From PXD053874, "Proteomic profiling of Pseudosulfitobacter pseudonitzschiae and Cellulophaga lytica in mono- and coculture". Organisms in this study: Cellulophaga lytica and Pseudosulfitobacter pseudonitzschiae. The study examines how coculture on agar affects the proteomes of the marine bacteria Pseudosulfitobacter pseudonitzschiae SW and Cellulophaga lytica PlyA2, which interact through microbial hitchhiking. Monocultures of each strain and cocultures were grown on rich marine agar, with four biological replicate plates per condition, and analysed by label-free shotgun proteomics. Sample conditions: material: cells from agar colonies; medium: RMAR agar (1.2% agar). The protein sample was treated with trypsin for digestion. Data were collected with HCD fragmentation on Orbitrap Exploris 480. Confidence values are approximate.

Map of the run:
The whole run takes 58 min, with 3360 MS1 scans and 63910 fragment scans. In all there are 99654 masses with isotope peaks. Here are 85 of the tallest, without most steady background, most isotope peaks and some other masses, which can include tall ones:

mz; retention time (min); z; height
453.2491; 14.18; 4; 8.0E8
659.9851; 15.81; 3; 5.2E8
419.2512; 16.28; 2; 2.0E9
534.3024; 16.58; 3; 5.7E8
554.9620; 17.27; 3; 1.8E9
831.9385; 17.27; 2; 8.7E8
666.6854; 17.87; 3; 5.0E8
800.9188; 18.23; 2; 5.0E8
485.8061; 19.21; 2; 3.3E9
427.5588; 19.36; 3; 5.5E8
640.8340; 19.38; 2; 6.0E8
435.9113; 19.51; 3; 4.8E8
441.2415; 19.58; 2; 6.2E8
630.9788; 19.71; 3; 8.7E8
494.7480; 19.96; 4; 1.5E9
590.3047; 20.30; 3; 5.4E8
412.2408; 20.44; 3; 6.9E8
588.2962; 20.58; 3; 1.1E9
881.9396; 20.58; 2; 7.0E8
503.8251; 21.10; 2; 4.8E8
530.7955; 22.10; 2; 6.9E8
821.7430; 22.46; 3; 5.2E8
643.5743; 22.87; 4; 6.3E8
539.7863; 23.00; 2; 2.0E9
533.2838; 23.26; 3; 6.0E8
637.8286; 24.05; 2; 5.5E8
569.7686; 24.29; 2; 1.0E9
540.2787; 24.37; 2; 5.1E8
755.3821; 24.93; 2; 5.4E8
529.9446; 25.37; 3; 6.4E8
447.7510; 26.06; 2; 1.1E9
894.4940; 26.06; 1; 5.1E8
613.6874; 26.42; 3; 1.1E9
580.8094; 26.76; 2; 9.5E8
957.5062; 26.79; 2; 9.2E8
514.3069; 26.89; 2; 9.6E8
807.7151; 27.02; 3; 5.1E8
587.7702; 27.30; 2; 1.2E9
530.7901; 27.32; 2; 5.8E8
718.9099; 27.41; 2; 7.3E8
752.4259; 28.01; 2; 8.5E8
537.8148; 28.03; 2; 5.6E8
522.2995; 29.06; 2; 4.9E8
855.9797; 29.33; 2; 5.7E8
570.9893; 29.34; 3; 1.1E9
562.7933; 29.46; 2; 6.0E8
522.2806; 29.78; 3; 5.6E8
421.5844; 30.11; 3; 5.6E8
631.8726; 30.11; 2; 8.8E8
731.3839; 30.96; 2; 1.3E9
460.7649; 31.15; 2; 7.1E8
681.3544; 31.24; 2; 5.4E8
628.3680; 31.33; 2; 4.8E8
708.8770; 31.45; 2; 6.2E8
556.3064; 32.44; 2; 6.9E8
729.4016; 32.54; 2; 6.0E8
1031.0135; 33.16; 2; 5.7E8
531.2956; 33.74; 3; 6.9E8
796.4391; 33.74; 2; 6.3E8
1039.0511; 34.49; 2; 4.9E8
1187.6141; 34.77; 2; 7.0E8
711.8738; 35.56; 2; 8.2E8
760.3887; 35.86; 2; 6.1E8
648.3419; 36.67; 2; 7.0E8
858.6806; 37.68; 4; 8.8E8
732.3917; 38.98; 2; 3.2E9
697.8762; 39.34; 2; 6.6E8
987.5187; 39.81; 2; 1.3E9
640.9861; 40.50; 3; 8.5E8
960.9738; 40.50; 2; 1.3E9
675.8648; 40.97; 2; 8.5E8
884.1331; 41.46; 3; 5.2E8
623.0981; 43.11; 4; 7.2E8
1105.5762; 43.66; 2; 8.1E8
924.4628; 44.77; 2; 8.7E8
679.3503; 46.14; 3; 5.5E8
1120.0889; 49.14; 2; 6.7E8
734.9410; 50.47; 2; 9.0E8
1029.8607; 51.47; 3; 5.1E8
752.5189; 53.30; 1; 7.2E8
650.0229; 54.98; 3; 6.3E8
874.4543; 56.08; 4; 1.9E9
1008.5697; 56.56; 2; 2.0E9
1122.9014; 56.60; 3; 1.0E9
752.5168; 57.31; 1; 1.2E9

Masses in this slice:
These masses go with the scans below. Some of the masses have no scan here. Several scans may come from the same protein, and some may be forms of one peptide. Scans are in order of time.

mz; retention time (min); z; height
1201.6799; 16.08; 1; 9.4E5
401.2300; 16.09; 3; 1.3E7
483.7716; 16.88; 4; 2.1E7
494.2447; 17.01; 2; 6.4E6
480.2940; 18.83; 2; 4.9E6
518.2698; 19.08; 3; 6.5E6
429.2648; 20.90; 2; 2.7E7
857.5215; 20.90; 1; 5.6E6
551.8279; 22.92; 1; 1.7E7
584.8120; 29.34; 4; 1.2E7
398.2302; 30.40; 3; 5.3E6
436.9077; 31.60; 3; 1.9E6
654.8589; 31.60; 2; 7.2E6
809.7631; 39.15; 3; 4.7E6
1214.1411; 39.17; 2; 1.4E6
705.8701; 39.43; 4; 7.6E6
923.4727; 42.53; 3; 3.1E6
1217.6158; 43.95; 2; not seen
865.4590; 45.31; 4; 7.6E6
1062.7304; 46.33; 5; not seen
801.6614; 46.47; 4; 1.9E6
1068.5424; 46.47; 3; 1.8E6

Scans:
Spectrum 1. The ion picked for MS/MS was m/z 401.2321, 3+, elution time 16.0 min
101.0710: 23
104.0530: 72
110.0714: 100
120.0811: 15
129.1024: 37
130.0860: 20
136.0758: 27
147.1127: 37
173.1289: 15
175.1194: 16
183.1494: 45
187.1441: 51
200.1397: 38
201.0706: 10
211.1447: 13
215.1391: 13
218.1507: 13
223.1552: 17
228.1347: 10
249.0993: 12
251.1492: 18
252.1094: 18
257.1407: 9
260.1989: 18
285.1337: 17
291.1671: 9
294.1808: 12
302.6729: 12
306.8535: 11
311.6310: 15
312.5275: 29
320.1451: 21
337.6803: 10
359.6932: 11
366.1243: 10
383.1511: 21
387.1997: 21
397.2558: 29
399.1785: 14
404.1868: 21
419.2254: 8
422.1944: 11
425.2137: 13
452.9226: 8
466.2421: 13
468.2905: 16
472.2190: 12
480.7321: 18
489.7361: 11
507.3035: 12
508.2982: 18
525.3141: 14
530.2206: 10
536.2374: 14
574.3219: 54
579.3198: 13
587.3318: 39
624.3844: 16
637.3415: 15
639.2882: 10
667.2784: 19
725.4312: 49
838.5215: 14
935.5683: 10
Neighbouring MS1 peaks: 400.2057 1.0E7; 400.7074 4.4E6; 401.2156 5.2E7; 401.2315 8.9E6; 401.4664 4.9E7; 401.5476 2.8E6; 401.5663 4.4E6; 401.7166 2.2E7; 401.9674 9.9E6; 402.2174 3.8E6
Candidates, best first:
  IKLEEGIQSGK (prob. 0.90)
Labelled peaks:
| m/z | ion |
|---|---|
| 101.0710 | imm(Q) |
| 129.1024 | y1-18 |
| 130.0860 | y1-17 |
| 147.1127 | y1 |
| 291.1671 | y3 |
| 359.6932 | y7^2 |
| 419.2254 | y4 |
Likely co-fragmented peptide: MNHFHPLTVQHIK [z=4] - y2 260.1989, b3 383.1511, y3 397.2558, y4 525.3141, b4 530.2206, y5 624.3844, b5 667.2784, y6 725.4312, y8 935.5683

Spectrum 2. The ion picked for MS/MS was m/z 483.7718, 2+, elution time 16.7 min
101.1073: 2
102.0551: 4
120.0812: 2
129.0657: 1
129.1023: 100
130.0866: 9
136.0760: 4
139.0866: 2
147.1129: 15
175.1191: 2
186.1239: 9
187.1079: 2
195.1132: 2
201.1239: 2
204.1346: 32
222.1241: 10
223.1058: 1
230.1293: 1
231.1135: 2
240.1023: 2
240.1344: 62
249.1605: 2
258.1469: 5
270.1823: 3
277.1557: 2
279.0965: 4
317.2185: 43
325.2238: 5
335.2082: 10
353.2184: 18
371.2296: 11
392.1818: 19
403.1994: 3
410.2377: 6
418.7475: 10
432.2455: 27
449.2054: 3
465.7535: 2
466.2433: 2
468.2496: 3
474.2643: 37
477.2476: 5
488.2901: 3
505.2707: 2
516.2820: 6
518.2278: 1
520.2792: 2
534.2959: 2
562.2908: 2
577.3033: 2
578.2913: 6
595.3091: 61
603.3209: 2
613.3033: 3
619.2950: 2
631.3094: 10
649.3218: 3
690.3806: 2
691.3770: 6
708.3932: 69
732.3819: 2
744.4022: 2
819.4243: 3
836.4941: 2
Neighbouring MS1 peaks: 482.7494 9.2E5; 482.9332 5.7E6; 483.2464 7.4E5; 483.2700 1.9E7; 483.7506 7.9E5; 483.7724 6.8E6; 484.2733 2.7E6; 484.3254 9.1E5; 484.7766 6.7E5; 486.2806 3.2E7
Candidates, best first: none found
Some peaks fit a peptide that may have been co-isolated: EKIYDLGK [z=2] - y1 147.1129, y2 204.1346, b2 258.1469, y3 317.2185, b3 371.2296, y4 432.2455, b4 534.2959, y5 595.3091, b5 649.3218, y6 708.3932, b7 819.4243

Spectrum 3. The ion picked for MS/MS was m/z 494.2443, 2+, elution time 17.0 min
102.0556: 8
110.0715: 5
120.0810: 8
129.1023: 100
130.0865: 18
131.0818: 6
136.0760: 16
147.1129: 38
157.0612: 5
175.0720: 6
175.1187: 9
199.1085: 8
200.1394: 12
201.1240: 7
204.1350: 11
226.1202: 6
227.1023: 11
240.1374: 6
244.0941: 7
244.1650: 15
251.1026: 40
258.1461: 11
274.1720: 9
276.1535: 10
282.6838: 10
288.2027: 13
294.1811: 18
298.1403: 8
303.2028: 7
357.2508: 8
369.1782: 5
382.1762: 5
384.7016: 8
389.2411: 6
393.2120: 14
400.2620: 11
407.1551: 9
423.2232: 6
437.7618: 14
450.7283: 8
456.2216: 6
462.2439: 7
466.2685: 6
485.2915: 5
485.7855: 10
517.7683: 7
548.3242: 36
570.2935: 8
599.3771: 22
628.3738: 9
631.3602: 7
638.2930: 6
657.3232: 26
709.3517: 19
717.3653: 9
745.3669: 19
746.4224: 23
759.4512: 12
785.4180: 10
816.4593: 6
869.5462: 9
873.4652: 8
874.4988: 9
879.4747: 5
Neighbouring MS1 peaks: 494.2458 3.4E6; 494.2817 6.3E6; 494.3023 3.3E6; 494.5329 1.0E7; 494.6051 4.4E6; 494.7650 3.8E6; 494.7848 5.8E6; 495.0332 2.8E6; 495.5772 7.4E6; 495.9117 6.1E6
Candidates, best first:
  SDKSFFEK (prob. 0.99)
Labelled peaks:
| m/z | ion |
|---|---|
| 102.0556 | imm(E) |
| 120.0810 | imm(F) |
| 129.1023 | y1-18 |
| 130.0865 | y1-17 |
| 147.1129 | y1 |
| 175.0720 | a2 |
| 258.1461 | y2-18 |
| 276.1535 | y2 |
| 382.1762 | internal-SFF |
| 384.7016 | y6-17^2 |
| 393.2120 | y6^2 |
| 423.2232 | y3 |
| 450.7283 | y7^2 |
| 570.2935 | y4 |
| 657.3232 | y5 |
| 785.4180 | y6 |

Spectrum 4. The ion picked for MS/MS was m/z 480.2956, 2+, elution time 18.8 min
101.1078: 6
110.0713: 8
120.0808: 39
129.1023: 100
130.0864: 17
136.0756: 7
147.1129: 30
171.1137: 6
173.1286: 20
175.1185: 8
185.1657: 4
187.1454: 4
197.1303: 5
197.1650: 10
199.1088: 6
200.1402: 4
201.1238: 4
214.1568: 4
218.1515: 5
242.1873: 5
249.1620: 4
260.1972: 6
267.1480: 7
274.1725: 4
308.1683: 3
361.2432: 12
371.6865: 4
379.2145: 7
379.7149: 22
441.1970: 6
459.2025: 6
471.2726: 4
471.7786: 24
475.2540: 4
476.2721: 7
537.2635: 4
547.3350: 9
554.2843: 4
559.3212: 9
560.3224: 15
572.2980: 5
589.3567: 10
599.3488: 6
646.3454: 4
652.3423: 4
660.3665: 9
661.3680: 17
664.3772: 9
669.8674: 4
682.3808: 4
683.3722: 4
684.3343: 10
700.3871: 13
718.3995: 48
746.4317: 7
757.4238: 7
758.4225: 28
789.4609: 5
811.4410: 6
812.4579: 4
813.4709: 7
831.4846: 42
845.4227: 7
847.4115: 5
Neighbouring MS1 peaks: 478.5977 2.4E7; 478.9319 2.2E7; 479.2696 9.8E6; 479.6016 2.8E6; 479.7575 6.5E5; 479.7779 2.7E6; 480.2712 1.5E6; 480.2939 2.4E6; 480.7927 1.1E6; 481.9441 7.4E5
Candidates, best first:
  KIEIDTLK (prob. 0.99)
Labelled peaks:
| m/z | ion |
|---|---|
| 101.1078 | a1 |
| 129.1023 | y1-18 |
| 130.0864 | y1-17 |
| 147.1129 | y1 |
| 242.1873 | b2 |
| 260.1972 | y2 |
| 361.2432 | y3 |
| 471.7786 | precursor-17^2 |
| 476.2721 | y4 |
| 589.3567 | y5 |
| 682.3808 | b6-18 |
| 700.3871 | b6 |
| 718.3995 | y6 |
| 813.4709 | b7 |
| 831.4846 | y7 |

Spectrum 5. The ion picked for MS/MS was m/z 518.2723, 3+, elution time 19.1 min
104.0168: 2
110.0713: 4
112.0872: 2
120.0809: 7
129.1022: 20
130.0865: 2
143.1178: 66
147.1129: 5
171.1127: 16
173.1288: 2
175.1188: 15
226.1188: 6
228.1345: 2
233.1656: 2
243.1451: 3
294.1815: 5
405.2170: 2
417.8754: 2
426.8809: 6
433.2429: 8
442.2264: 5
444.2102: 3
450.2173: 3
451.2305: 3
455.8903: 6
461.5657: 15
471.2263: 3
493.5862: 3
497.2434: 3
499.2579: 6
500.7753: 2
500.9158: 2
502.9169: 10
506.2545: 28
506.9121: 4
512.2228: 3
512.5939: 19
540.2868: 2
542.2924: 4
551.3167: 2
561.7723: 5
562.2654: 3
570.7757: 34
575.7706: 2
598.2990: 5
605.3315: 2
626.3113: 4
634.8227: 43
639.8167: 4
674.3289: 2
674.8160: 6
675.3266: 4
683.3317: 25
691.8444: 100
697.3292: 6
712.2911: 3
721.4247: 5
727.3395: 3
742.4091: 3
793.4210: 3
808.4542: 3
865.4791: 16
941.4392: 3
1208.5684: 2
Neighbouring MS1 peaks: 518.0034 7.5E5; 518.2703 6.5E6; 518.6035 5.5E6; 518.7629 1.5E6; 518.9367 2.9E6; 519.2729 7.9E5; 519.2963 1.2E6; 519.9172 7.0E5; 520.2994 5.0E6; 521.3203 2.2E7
Candidates, best first:
  GLNKEQREFFER (prob. 0.90)
Labelled peaks:
| m/z | ion |
|---|---|
| 112.0872 | imm(R-17) |
| 120.0809 | imm(F) |
| 143.1178 | a2 |
| 171.1127 | b2 |
| 175.1188 | y1 |
| 226.1188 | y3^2 |
| 243.1451 | internal-NK |
| 405.2170 | b7-17^2 |
| 442.2264 | y6^2 |
| 451.2305 | y3 |
| 461.5657 | y10^3 |
| 499.2579 | y11^3 |
| 506.2545 | y7^2 |
| 512.5939 | precursor-17^3 |
| 542.2924 | b5 |
| 561.7723 | y8-18^2 |
| 562.2654 | y8-17^2 |
| 570.7757 | y8^2 |
| 598.2990 | y4 |
| 626.3113 | y9-17^2 |
| 634.8227 | y9^2 |
| 683.3317 | y10-17^2 |
| 691.8444 | y10^2 |
| 727.3395 | y5 |
Likely co-fragmented peptide: GLGSGIKEFK [z=2] - y1 147.1129, b3 228.1345, y2 294.1815, y4 551.3167, y6 721.4247, b8 742.4091, y7 808.4542, y8 865.4791

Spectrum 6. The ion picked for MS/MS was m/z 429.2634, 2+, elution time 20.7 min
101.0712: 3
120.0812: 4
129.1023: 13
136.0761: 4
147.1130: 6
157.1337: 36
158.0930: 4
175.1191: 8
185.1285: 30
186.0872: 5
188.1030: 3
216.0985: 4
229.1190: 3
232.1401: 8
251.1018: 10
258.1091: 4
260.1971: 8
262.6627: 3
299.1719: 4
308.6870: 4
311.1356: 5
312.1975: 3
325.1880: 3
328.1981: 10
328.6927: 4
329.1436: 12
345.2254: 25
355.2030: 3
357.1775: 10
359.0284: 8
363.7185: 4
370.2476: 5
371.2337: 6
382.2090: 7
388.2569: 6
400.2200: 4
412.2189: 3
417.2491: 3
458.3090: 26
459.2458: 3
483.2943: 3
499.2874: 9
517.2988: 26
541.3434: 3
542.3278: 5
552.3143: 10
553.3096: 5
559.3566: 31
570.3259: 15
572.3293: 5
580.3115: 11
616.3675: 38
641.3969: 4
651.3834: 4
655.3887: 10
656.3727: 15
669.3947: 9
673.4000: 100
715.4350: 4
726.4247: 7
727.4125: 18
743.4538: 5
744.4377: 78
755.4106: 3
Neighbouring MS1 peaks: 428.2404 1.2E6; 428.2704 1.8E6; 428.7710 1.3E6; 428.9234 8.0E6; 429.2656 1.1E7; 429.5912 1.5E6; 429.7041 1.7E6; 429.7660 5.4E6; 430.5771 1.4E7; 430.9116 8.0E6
Candidates, best first:
  IANTILGR (prob. 0.99)
Labelled peaks:
| m/z | ion |
|---|---|
| 157.1337 | a2 |
| 158.0930 | y1-17 |
| 175.1191 | y1 |
| 185.1285 | b2 |
| 186.0872 | internal-AN |
| 188.1030 | internal-NT-28 |
| 216.0985 | internal-NT |
| 232.1401 | y2 |
| 299.1719 | b3 |
| 328.1981 | y3-17 |
| 328.6927 | y6-17^2 |
| 345.2254 | y3 |
| 363.7185 | y7-18^2 |
| 382.2090 | b4-18 |
| 400.2200 | b4 |
| 458.3090 | y4 |
| 541.3434 | y5-18 |
| 542.3278 | y5-17 |
| 559.3566 | y5 |
| 655.3887 | y6-18 |
| 656.3727 | y6-17 |
| 673.4000 | y6 |
| 726.4247 | y7-18 |
| 727.4125 | y7-17 |
| 744.4377 | y7 |
Likely co-fragmented peptide: KLPSGSVVEQLK [z=3] - y1 147.1130, y2 260.1971, y3 388.2569, b5 483.2943, y4 517.2988, b6 570.3259, y5 616.3675, b7 669.3947, y6 715.4350

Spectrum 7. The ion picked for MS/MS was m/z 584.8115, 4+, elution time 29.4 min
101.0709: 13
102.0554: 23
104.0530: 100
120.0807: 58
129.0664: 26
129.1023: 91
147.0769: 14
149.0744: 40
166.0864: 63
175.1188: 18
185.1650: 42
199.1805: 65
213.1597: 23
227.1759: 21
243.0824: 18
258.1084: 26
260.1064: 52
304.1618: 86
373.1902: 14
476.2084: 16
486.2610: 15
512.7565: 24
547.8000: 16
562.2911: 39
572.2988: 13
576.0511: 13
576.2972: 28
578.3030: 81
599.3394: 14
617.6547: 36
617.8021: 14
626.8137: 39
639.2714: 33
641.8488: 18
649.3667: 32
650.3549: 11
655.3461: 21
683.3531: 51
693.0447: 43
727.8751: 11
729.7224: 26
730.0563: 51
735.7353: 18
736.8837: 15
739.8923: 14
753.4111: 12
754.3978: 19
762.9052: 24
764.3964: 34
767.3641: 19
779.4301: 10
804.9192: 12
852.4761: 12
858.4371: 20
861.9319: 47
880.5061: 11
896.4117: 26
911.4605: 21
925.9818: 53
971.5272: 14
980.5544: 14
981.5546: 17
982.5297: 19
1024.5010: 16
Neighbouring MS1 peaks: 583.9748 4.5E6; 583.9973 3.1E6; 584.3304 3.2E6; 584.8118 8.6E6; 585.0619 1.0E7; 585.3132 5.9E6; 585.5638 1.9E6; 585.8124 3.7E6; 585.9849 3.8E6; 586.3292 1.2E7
Candidates, best first: not identified

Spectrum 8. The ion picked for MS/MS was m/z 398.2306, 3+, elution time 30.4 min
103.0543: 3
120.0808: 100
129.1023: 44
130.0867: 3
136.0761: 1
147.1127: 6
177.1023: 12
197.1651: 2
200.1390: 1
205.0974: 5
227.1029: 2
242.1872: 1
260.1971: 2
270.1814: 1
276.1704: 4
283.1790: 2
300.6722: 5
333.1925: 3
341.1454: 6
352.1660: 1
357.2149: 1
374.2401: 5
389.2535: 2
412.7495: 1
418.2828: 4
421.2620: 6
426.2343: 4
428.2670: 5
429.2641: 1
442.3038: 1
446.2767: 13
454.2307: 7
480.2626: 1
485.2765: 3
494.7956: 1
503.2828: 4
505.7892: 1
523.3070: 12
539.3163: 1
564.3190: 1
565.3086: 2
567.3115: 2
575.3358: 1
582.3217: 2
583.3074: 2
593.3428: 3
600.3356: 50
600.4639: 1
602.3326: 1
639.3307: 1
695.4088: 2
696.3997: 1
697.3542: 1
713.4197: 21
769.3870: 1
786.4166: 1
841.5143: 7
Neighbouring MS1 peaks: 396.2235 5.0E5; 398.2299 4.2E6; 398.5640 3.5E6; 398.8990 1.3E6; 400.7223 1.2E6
Candidates, best first:
  FGFKLPENIK (prob. 0.99)
Labelled peaks:
| m/z | ion |
|---|---|
| 120.0808 | imm(F) |
| 129.1023 | y1-18 |
| 130.0867 | y1-17 |
| 147.1127 | y1 |
| 177.1023 | a2 |
| 205.0974 | b2 |
| 227.1029 | internal-PE |
| 242.1872 | y2-18 |
| 260.1971 | y2 |
| 276.1704 | internal-FK |
| 300.6722 | y5^2 |
| 333.1925 | internal-GFK |
| 341.1454 | internal-PEN |
| 352.1660 | b3 |
| 357.2149 | y6^2 |
| 374.2401 | y3 |
| 389.2535 | internal-FKL |
| 412.7495 | y7-17^2 |
| 421.2620 | y7^2 |
| 446.2767 | internal-GFKL |
| 454.2307 | internal-LPEN |
| 480.2626 | b4 |
| 485.2765 | y4-18 |
| 494.7956 | y8^2 |
| 503.2828 | y4 |
| 523.3070 | y9^2 |
| 575.3358 | b5-18 |
| 582.3217 | y5-18 |
| 583.3074 | y5-17 |
| 593.3428 | b5 |
| 600.3356 | y5 |
| 695.4088 | y6-18 |
| 696.3997 | y6-17 |
| 713.4197 | y6 |
| 841.5143 | y7 |

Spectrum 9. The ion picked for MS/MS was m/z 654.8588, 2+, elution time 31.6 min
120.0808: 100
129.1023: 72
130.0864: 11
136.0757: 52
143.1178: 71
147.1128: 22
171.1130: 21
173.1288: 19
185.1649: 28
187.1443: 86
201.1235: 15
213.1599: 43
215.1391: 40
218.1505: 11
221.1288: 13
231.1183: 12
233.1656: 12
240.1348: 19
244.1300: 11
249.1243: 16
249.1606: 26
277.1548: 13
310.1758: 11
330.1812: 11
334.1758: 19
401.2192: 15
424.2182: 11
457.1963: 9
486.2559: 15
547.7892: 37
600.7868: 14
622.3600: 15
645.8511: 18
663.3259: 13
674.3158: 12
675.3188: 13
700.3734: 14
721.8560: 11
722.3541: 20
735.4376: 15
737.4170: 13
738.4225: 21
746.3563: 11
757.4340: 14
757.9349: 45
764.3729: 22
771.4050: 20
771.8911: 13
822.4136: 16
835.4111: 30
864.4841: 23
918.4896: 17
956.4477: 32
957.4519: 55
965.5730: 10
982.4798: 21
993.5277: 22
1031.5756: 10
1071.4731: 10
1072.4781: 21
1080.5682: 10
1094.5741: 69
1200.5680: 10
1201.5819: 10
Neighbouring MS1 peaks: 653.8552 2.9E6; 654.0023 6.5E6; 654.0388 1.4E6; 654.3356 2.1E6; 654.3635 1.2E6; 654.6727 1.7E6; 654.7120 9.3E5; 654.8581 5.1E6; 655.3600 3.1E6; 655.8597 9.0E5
Candidates, best first:
  TLTEEIEKFAK (prob. 0.99)
Labelled peaks:
| m/z | ion |
|---|---|
| 120.0808 | imm(F) |
| 129.1023 | y1-18 |
| 130.0864 | y1-17 |
| 147.1128 | y1 |
| 187.1443 | a2 |
| 201.1235 | y2-17 |
| 215.1391 | b2 |
| 218.1505 | y2 |
| 547.7892 | y9^2 |
| 622.3600 | y5 |
| 645.8511 | precursor-18^2 |
| 735.4376 | y6 |
| 864.4841 | y7 |
| 993.5277 | y8 |
| 1094.5741 | y9 |

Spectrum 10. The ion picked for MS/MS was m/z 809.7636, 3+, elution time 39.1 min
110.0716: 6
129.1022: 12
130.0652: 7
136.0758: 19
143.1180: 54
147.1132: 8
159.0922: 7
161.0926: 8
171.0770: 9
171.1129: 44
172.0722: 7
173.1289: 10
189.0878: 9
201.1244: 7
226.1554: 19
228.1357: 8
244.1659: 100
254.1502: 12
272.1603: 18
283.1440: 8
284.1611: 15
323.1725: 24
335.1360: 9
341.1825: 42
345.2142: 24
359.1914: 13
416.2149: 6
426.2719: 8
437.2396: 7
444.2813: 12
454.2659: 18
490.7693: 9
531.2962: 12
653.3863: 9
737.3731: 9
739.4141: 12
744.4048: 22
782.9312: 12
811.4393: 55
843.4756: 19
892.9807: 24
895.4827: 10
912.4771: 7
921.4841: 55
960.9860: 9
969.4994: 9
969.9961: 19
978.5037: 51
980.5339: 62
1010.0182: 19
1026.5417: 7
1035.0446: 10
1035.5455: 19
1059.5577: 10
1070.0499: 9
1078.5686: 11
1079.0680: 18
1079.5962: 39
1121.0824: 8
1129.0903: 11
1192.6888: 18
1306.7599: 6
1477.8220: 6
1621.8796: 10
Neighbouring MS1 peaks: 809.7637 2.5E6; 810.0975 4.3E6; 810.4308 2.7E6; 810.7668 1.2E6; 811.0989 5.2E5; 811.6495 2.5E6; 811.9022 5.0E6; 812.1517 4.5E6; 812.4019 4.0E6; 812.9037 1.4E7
Candidates, best first:
  GITSLNGYGSGDLLVHVNVWTPK (prob. 0.99)
Labelled peaks:
| m/z | ion |
|---|---|
| 110.0716 | imm(H) |
| 129.1022 | y1-18 |
| 136.0758 | imm(Y) |
| 143.1180 | a2 |
| 147.1132 | y1 |
| 159.0922 | imm(W) |
| 161.0926 | internal-TS-28 |
| 171.0770 | internal-TS-18 |
| 171.1129 | b2 |
| 172.0722 | internal-NG |
| 173.1289 | internal-SL-28 |
| 189.0878 | internal-TS |
| 201.1244 | internal-SL |
| 226.1554 | y2-18 |
| 228.1357 | internal-LN |
| 244.1659 | y2 |
| 254.1502 | b3-18 |
| 272.1603 | b3 |
| 335.1360 | internal-NGY |
| 341.1825 | b4-18 |
| 345.2142 | y3 |
| 359.1914 | b4 |
| 416.2149 | internal-TSLN |
| 454.2659 | b5-18 |
| 490.7693 | y8^2 |
| 531.2962 | y4 |
| 653.3863 | y11^2 |
| 739.4141 | y13^2 |
| 744.4048 | y6 |
| 782.9312 | y14^2 |
| 811.4393 | y15^2 |
| 843.4756 | y7 |
| 892.9807 | y16^2 |
| 912.4771 | y17-18^2 |
| 921.4841 | y17^2 |
| 969.4994 | y18-18^2 |
| 969.9961 | y18-17^2 |
| 978.5037 | y18^2 |
| 980.5339 | y8 |
| 1026.5417 | y19-17^2 |
| 1035.0446 | y19^2 |
| 1035.5455 | y19^2 M+1 |
| 1070.0499 | y20-17^2 |
| 1078.5686 | y20^2 |
| 1079.0680 | y20^2 M+1 |
| 1079.5962 | y9 |
| 1129.0903 | y21^2 |
| 1192.6888 | y10 |
| 1477.8220 | y13 |
| 1621.8796 | y15 |

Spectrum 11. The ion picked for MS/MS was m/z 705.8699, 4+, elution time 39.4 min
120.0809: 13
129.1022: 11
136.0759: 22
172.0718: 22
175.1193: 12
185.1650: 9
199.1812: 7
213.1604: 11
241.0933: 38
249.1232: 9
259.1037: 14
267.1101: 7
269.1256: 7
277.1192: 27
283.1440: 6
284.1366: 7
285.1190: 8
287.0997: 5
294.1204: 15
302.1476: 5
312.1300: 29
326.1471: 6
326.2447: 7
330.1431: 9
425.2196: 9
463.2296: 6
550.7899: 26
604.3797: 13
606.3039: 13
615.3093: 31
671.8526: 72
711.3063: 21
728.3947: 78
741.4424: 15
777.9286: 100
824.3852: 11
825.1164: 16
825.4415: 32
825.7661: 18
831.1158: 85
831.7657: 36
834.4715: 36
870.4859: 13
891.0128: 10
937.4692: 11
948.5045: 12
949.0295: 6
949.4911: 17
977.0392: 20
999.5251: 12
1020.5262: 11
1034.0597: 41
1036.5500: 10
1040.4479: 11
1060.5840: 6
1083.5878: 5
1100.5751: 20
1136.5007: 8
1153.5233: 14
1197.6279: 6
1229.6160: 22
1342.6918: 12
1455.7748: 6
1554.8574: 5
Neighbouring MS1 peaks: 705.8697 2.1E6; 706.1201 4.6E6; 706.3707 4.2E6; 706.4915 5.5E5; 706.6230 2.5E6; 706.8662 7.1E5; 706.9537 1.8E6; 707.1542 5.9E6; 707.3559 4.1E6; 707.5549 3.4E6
Candidates, best first:
  GNSAPGNGVNGDLIVLIETEEHSTLKR (prob. 0.99)
Labelled peaks:
| m/z | ion |
|---|---|
| 172.0718 | b2 |
| 175.1193 | y1 |
| 185.1650 | internal-IV-28 |
| 213.1604 | internal-IV |
| 241.0933 | b3-18 |
| 259.1037 | b3 |
| 267.1101 | internal-EH |
| 269.1256 | internal-PGN |
| 287.0997 | internal-NGD |
| 302.1476 | a4 |
| 312.1300 | b4-18 |
| 326.1471 | internal-HST |
| 326.2447 | internal-LIV |
| 330.1431 | b4 |
| 550.7899 | y9^2 |
| 604.3797 | y5 |
| 606.3039 | y10-18^2 |
| 615.3093 | y10^2 |
| 671.8526 | y11^2 |
| 728.3947 | y12^2 |
| 741.4424 | y6 |
| 777.9286 | y13^2 |
| 831.1158 | y23^3 |
| 834.4715 | y14^2 |
| 870.4859 | y7 |
| 891.0128 | y15^2 |
| 977.0392 | y17^2 |
| 999.5251 | y8 |
| 1034.0597 | y18^2 |
| 1040.4479 | b12 |
| 1083.5878 | y19^2 |
| 1100.5751 | y9 |
| 1136.5007 | b13-17 |
| 1153.5233 | b13 |
| 1197.6279 | y22^2 |
| 1229.6160 | y10 |
| 1342.6918 | y11 |
| 1455.7748 | y12 |
| 1554.8574 | y13 |

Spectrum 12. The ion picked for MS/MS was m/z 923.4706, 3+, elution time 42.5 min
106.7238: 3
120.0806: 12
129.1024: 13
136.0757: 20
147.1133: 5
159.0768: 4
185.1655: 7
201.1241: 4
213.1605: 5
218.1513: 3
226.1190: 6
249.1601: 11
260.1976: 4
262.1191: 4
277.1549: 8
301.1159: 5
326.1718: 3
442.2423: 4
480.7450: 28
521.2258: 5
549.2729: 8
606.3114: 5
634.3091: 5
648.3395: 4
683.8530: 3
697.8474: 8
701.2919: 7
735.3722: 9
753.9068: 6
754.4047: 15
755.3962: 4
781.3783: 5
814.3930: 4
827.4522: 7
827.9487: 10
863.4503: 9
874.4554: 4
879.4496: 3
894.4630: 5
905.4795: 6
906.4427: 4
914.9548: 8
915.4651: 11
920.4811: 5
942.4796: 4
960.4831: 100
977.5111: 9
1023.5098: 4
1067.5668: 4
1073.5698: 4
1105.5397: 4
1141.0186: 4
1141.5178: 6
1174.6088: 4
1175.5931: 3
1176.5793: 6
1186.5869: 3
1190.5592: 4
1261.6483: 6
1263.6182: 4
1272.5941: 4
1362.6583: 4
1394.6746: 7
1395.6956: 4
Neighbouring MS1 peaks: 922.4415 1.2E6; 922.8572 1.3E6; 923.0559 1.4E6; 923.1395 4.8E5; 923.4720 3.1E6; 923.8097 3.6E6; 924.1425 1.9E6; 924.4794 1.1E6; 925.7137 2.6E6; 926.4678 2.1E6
Candidates, best first:
  DANPDIVTLPQQLWANGYETVHTGK as its M+1 isotope (prob. 0.85)
  something else (prob. 0.15)
Labelled peaks:
| m/z | ion |
|---|---|
| 129.1024 | y1-18 |
| 136.0757 | imm(Y) |
| 147.1133 | y1 |
| 159.0768 | a2 |
| 301.1159 | b3 |
| 442.2423 | y4 |
| 906.4427 | y16-17^2 |
| 914.9548 | y16^2 |
| 1105.5397 | y10 |
| 1176.5793 | y11 |
| 1362.6583 | y12 |

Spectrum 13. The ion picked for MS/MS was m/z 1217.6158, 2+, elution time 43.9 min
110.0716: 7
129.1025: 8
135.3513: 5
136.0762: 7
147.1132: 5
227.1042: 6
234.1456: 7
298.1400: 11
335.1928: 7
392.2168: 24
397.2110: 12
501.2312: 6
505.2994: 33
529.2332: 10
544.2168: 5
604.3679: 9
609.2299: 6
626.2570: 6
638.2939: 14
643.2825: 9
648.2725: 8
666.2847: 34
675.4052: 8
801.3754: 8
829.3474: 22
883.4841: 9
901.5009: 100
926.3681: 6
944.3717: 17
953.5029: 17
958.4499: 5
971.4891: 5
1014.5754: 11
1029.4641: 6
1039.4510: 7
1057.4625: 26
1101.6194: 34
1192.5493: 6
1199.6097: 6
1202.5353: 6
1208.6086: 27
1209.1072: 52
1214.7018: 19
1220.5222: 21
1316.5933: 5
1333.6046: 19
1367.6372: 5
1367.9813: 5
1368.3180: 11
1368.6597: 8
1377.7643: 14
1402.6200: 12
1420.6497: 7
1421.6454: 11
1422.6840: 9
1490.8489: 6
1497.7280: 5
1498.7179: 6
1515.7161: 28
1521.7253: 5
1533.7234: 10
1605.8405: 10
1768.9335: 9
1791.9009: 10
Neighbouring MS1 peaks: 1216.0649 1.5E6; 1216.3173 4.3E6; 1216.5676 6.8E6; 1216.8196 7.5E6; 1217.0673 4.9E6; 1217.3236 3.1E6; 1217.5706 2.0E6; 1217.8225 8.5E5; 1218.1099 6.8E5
Candidates, best first:
  EGDNLHYDLYISIPEAVLGTSK (prob. 0.99)
Labelled peaks:
| m/z | ion |
|---|---|
| 110.0716 | imm(H) |
| 129.1025 | y1-18 |
| 136.0762 | imm(Y) |
| 147.1132 | y1 |
| 227.1042 | internal-PE |
| 234.1456 | y2 |
| 298.1400 | internal-PEA |
| 335.1928 | y3 |
| 392.2168 | y4 |
| 397.2110 | internal-PEAV |
| 505.2994 | y5 |
| 604.3679 | y6 |
| 638.2939 | a6 |
| 648.2725 | b6-18 |
| 666.2847 | b6 |
| 675.4052 | y7 |
| 829.3474 | b7 |
| 883.4841 | y9-18 |
| 901.5009 | y9 |
| 926.3681 | b8-18 |
| 944.3717 | b8 |
| 953.5029 | y17^2 |
| 1014.5754 | y10 |
| 1029.4641 | a9 |
| 1039.4510 | b9-18 |
| 1057.4625 | b9 |
| 1101.6194 | y11 |
| 1208.6086 | precursor-18^2 |
| 1209.1072 | precursor-17^2 |
| 1214.7018 | y12 |
| 1220.5222 | b10 |
| 1316.5933 | b11-17 |
| 1333.6046 | b11 |
| 1377.7643 | y13 |
| 1402.6200 | b12-18 |
| 1420.6497 | b12 |
| 1421.6454 | b12 M+1 |
| 1490.8489 | y14 |
| 1515.7161 | b13-18 |
| 1533.7234 | b13 |
| 1768.9335 | y16 |

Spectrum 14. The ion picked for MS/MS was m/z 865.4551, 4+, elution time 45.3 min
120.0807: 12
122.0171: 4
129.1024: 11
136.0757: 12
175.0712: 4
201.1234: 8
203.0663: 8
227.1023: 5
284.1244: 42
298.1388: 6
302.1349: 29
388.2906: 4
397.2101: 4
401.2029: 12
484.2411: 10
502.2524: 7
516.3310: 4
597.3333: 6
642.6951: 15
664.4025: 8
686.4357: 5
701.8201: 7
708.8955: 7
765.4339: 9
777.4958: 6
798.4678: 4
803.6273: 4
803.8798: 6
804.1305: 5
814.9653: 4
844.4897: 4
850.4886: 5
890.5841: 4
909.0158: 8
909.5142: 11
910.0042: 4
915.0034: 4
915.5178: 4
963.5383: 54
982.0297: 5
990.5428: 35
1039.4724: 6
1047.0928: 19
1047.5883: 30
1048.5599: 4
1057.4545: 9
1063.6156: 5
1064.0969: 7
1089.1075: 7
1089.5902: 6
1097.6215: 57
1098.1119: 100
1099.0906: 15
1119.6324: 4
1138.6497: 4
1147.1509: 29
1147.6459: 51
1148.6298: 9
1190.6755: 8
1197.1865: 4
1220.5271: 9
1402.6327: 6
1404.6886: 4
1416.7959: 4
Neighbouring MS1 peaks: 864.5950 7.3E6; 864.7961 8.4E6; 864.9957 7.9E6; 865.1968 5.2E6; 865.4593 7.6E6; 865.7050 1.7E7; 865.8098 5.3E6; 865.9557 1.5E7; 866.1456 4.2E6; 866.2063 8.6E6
Relative to scan 13, this peptide measures about 1024.57 Da heavier. The peaks in common include that scan's b9 and b10. Shifted by that mass: scan 13's y4 to 1416.7959 (y14 here).
Candidates, best first:
  EGDNLHYDLYISIPEAVLGTSKEIDAVGGKVR (prob. 0.90)
Labelled peaks:
| m/z | ion |
|---|---|
| 136.0757 | imm(Y) |
| 516.3310 | y5 |
| 642.6951 | y19^3 |
| 686.4357 | y7 |
| 701.8201 | b12-18^2 |
| 708.8955 | y14^2 |
| 765.4339 | y15^2 |
| 814.9653 | y16^2 |
| 850.4886 | y17^2 |
| 915.0034 | y18^2 |
| 963.5383 | y19^2 |
| 1057.4545 | b9 |
| 1063.6156 | y21^2 |
| 1220.5271 | b10 |
| 1402.6327 | b12-18 |
| 1416.7959 | y14 |
Likely co-fragmented peptide: DSVVTIYEDRLIANDLIFEKLK [z=3] - b2 203.0663, b3 302.1349, y3 388.2906, b4 401.2029, b5 502.2524, y5 664.4025, y10 1190.6755

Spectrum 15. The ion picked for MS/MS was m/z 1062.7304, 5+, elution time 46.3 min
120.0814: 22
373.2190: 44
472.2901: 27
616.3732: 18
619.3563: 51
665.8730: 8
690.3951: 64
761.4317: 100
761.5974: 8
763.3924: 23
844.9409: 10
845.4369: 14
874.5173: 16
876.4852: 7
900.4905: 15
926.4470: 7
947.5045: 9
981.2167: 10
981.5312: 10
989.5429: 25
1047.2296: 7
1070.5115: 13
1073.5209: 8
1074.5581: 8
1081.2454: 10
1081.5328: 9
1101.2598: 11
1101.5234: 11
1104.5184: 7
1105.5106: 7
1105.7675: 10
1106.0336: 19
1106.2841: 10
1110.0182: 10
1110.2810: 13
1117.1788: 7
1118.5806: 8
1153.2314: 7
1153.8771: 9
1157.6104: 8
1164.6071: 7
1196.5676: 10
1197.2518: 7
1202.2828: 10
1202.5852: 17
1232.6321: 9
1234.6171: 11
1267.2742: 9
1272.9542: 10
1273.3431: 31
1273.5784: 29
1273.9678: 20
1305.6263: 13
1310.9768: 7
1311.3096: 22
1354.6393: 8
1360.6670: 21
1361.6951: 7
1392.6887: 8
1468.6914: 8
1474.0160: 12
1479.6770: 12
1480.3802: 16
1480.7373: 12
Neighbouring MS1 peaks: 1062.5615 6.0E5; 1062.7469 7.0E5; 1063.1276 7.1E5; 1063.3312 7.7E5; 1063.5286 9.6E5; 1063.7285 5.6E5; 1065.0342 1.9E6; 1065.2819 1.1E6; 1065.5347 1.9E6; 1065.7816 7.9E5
Candidates, best first: unidentified

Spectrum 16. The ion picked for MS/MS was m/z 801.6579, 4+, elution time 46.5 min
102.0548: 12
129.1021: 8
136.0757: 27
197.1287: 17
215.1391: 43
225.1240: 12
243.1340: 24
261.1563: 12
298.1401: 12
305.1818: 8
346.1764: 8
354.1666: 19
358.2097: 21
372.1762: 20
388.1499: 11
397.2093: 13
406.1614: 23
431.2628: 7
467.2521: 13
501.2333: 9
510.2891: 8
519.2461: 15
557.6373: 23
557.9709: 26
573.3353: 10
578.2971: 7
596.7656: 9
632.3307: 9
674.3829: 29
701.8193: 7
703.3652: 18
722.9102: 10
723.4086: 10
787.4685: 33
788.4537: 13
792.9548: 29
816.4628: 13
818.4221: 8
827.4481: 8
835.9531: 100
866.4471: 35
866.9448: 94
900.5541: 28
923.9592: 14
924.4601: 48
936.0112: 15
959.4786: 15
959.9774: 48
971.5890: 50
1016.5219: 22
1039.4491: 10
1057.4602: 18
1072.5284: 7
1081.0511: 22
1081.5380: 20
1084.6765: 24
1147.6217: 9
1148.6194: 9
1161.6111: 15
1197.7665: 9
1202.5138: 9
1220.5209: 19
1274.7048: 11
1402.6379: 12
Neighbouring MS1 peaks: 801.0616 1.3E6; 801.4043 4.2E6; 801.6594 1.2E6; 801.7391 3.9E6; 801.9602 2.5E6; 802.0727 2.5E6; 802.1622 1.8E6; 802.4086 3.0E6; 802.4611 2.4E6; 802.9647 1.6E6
Against scan 14, the neutral mass is about 255.19 Da lighter. Recurring here: scan 14's b9 and b10. Shifted by that mass, divided by the ion's charge: scan 14's y14 to 1161.6111 (y12 here), y17^2 to 722.9102 (y15^2 here), y19^2 to 835.9531 (y17^2 here), y19^3 to 557.6373 (y17^3 here), y21^2 to 936.0112 (y19^2 here).
Candidates, best first:
  EGDNLHYDLYISIPEAVLGTSKEIDAVGGK (prob. 0.90)
Labelled peaks:
| m/z | ion |
|---|---|
| 102.0548 | a1 |
| 129.1021 | y1-18 |
| 136.0757 | imm(Y) |
| 261.1563 | y3 |
| 298.1401 | internal-PEA |
| 397.2093 | internal-PEAV |
| 431.2628 | y5 |
| 510.2891 | internal-PEAVL |
| 557.6373 | y17^3 |
| 557.9709 | y17^3 M+1 |
| 701.8193 | b12-18^2 |
| 722.9102 | y15^2 |
| 723.4086 | y15^2 M+1 |
| 835.9531 | y17^2 |
| 936.0112 | y19^2 |
| 1039.4491 | b9-18 |
| 1057.4602 | b9 |
| 1161.6111 | y12 |
| 1202.5138 | b10-18 |
| 1220.5209 | b10 |
| 1274.7048 | y13 |
| 1402.6379 | b12-18 |
Likely co-fragmented peptide: EFELLALLTSKPNK [z=2] - y3 358.2097, b3 406.1614, b4 519.2461, y5 573.3353, b5 632.3307, y6 674.3829, b6 703.3652, y7 787.4685, y8 900.5541, y9 971.5890, y10 1084.6765, y11 1197.7665

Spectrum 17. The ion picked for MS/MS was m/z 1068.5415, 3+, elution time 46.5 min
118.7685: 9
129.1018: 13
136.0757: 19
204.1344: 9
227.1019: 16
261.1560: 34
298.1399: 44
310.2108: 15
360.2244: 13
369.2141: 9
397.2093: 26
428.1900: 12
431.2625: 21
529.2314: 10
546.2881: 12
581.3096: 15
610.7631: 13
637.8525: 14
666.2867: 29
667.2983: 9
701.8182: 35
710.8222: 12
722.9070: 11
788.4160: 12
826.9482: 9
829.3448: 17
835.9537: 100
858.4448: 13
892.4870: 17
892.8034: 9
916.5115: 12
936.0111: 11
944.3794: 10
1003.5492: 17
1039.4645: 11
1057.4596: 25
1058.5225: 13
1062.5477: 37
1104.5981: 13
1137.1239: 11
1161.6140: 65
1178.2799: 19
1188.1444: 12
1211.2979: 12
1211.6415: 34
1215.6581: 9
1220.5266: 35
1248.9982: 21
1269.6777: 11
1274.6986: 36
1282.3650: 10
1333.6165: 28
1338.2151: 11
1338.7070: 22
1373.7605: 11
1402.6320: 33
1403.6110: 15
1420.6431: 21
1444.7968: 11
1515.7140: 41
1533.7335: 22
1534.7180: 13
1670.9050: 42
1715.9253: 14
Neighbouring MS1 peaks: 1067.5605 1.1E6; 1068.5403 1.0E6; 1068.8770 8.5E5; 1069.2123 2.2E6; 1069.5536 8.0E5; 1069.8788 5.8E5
The same neutral mass as scan 16, in a different charge state and at about the same time. The peaks in common include that scan's b10, y3, y5, y12, y13, y15^2, y17^2 and y19^2.
Candidates, best first:
  EGDNLHYDLYISIPEAVLGTSKEIDAVGGK (prob. 0.98)
Labelled peaks:
| m/z | ion |
|---|---|
| 129.1018 | y1-18 |
| 136.0757 | imm(Y) |
| 204.1344 | y2 |
| 227.1019 | internal-PE |
| 261.1560 | y3 |
| 298.1399 | internal-PEA |
| 360.2244 | y4 |
| 397.2093 | internal-PEAV |
| 431.2625 | y5 |
| 529.2314 | b5 |
| 546.2881 | y6 |
| 581.3096 | y12^2 |
| 610.7631 | b10^2 |
| 637.8525 | y13^2 |
| 666.2867 | b6 |
| 667.2983 | b11^2 |
| 701.8182 | b12-18^2 |
| 710.8222 | b12^2 |
| 722.9070 | y15^2 |
| 788.4160 | y8 |
| 826.9482 | y17-18^2 |
| 829.3448 | b7 |
| 835.9537 | y17^2 |
| 892.4870 | y18^2 |
| 916.5115 | y9 |
| 936.0111 | y19^2 |
| 944.3794 | b8 |
| 1003.5492 | y10 |
| 1039.4645 | b9-18 |
| 1057.4596 | b9 |
| 1062.5477 | precursor-18^3 |
| 1104.5981 | y11 |
| 1161.6140 | y12 |
| 1188.1444 | y23^2 |
| 1220.5266 | b10 |
| 1269.6777 | y24^2 |
| 1274.6986 | y13 |
| 1333.6165 | b11 |
| 1338.2151 | y25^2 |
| 1338.7070 | y25^2 M+1 |
| 1373.7605 | y14 |
| 1402.6320 | b12-18 |
| 1403.6110 | b12-17 |
| 1420.6431 | b12 |
| 1444.7968 | y15 |
| 1515.7140 | b13-18 |
| 1533.7335 | b13 |
| 1670.9050 | y17 |

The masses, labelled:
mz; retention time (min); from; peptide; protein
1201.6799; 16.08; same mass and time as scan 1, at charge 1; IKLEEGIQSGK; dnaJ
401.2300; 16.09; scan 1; IKLEEGIQSGK; dnaJ
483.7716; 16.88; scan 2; unlabelled; -
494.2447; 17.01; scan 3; SDKSFFEK; dnaJ
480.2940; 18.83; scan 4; KIEIDTLK; histidine kinase (F0RD31)
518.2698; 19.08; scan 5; GLNKEQREFFER; dnaJ
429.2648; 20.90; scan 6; IANTILGR; dnaJ
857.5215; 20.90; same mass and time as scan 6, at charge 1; IANTILGR; dnaJ
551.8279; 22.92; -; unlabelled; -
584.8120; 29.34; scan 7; unlabelled; -
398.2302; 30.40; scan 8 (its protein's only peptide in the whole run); FGFKLPENIK; Iduronate-2-sulfatase (F0RBY5) (rests on one peptide)
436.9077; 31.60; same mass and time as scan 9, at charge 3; TLTEEIEKFAK; histidine kinase (F0RD31)
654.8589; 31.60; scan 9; TLTEEIEKFAK; histidine kinase (F0RD31)
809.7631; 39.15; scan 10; GITSLNGYGSGDLLVHVNVWTPK; dnaJ
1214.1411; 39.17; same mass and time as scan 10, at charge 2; GITSLNGYGSGDLLVHVNVWTPK; dnaJ
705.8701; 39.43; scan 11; GNSAPGNGVNGDLIVLIETEEHSTLKR; dnaJ
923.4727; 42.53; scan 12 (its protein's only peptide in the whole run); DANPDIVTLPQQLWANGYETVHTGK as its M+1 isotope; Iduronate-2-sulfatase (F0RBY5) (rests on one peptide)
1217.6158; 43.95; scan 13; EGDNLHYDLYISIPEAVLGTSK; dnaJ
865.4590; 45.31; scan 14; EGDNLHYDLYISIPEAVLGTSKEIDAVGGKVR; dnaJ
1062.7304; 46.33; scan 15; unlabelled; -
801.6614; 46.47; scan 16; EGDNLHYDLYISIPEAVLGTSKEIDAVGGK; dnaJ
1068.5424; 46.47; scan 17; EGDNLHYDLYISIPEAVLGTSKEIDAVGGK; dnaJ

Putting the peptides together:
- Scans 1, 3, 5, 6, 10, 11, 13, 14, 16 and 17: 9 peptides of Chaperone protein DnaJ (dnaJ, F0RHQ9). These scans cover residues 172-179, 235-304, 312-346 and 360-367 of its 373 residues.
- Scans 4 and 9: 2 peptides of histidine kinase (Celly_0886, F0RD31). These scans cover residues 95-105 and 108-115 of its 351 residues.
- Scans 8 and 12: 2 peptides of Iduronate-2-sulfatase (Celly_1796, F0RBY5). These scans cover residues 104-128 and 159-168 of its 550 residues.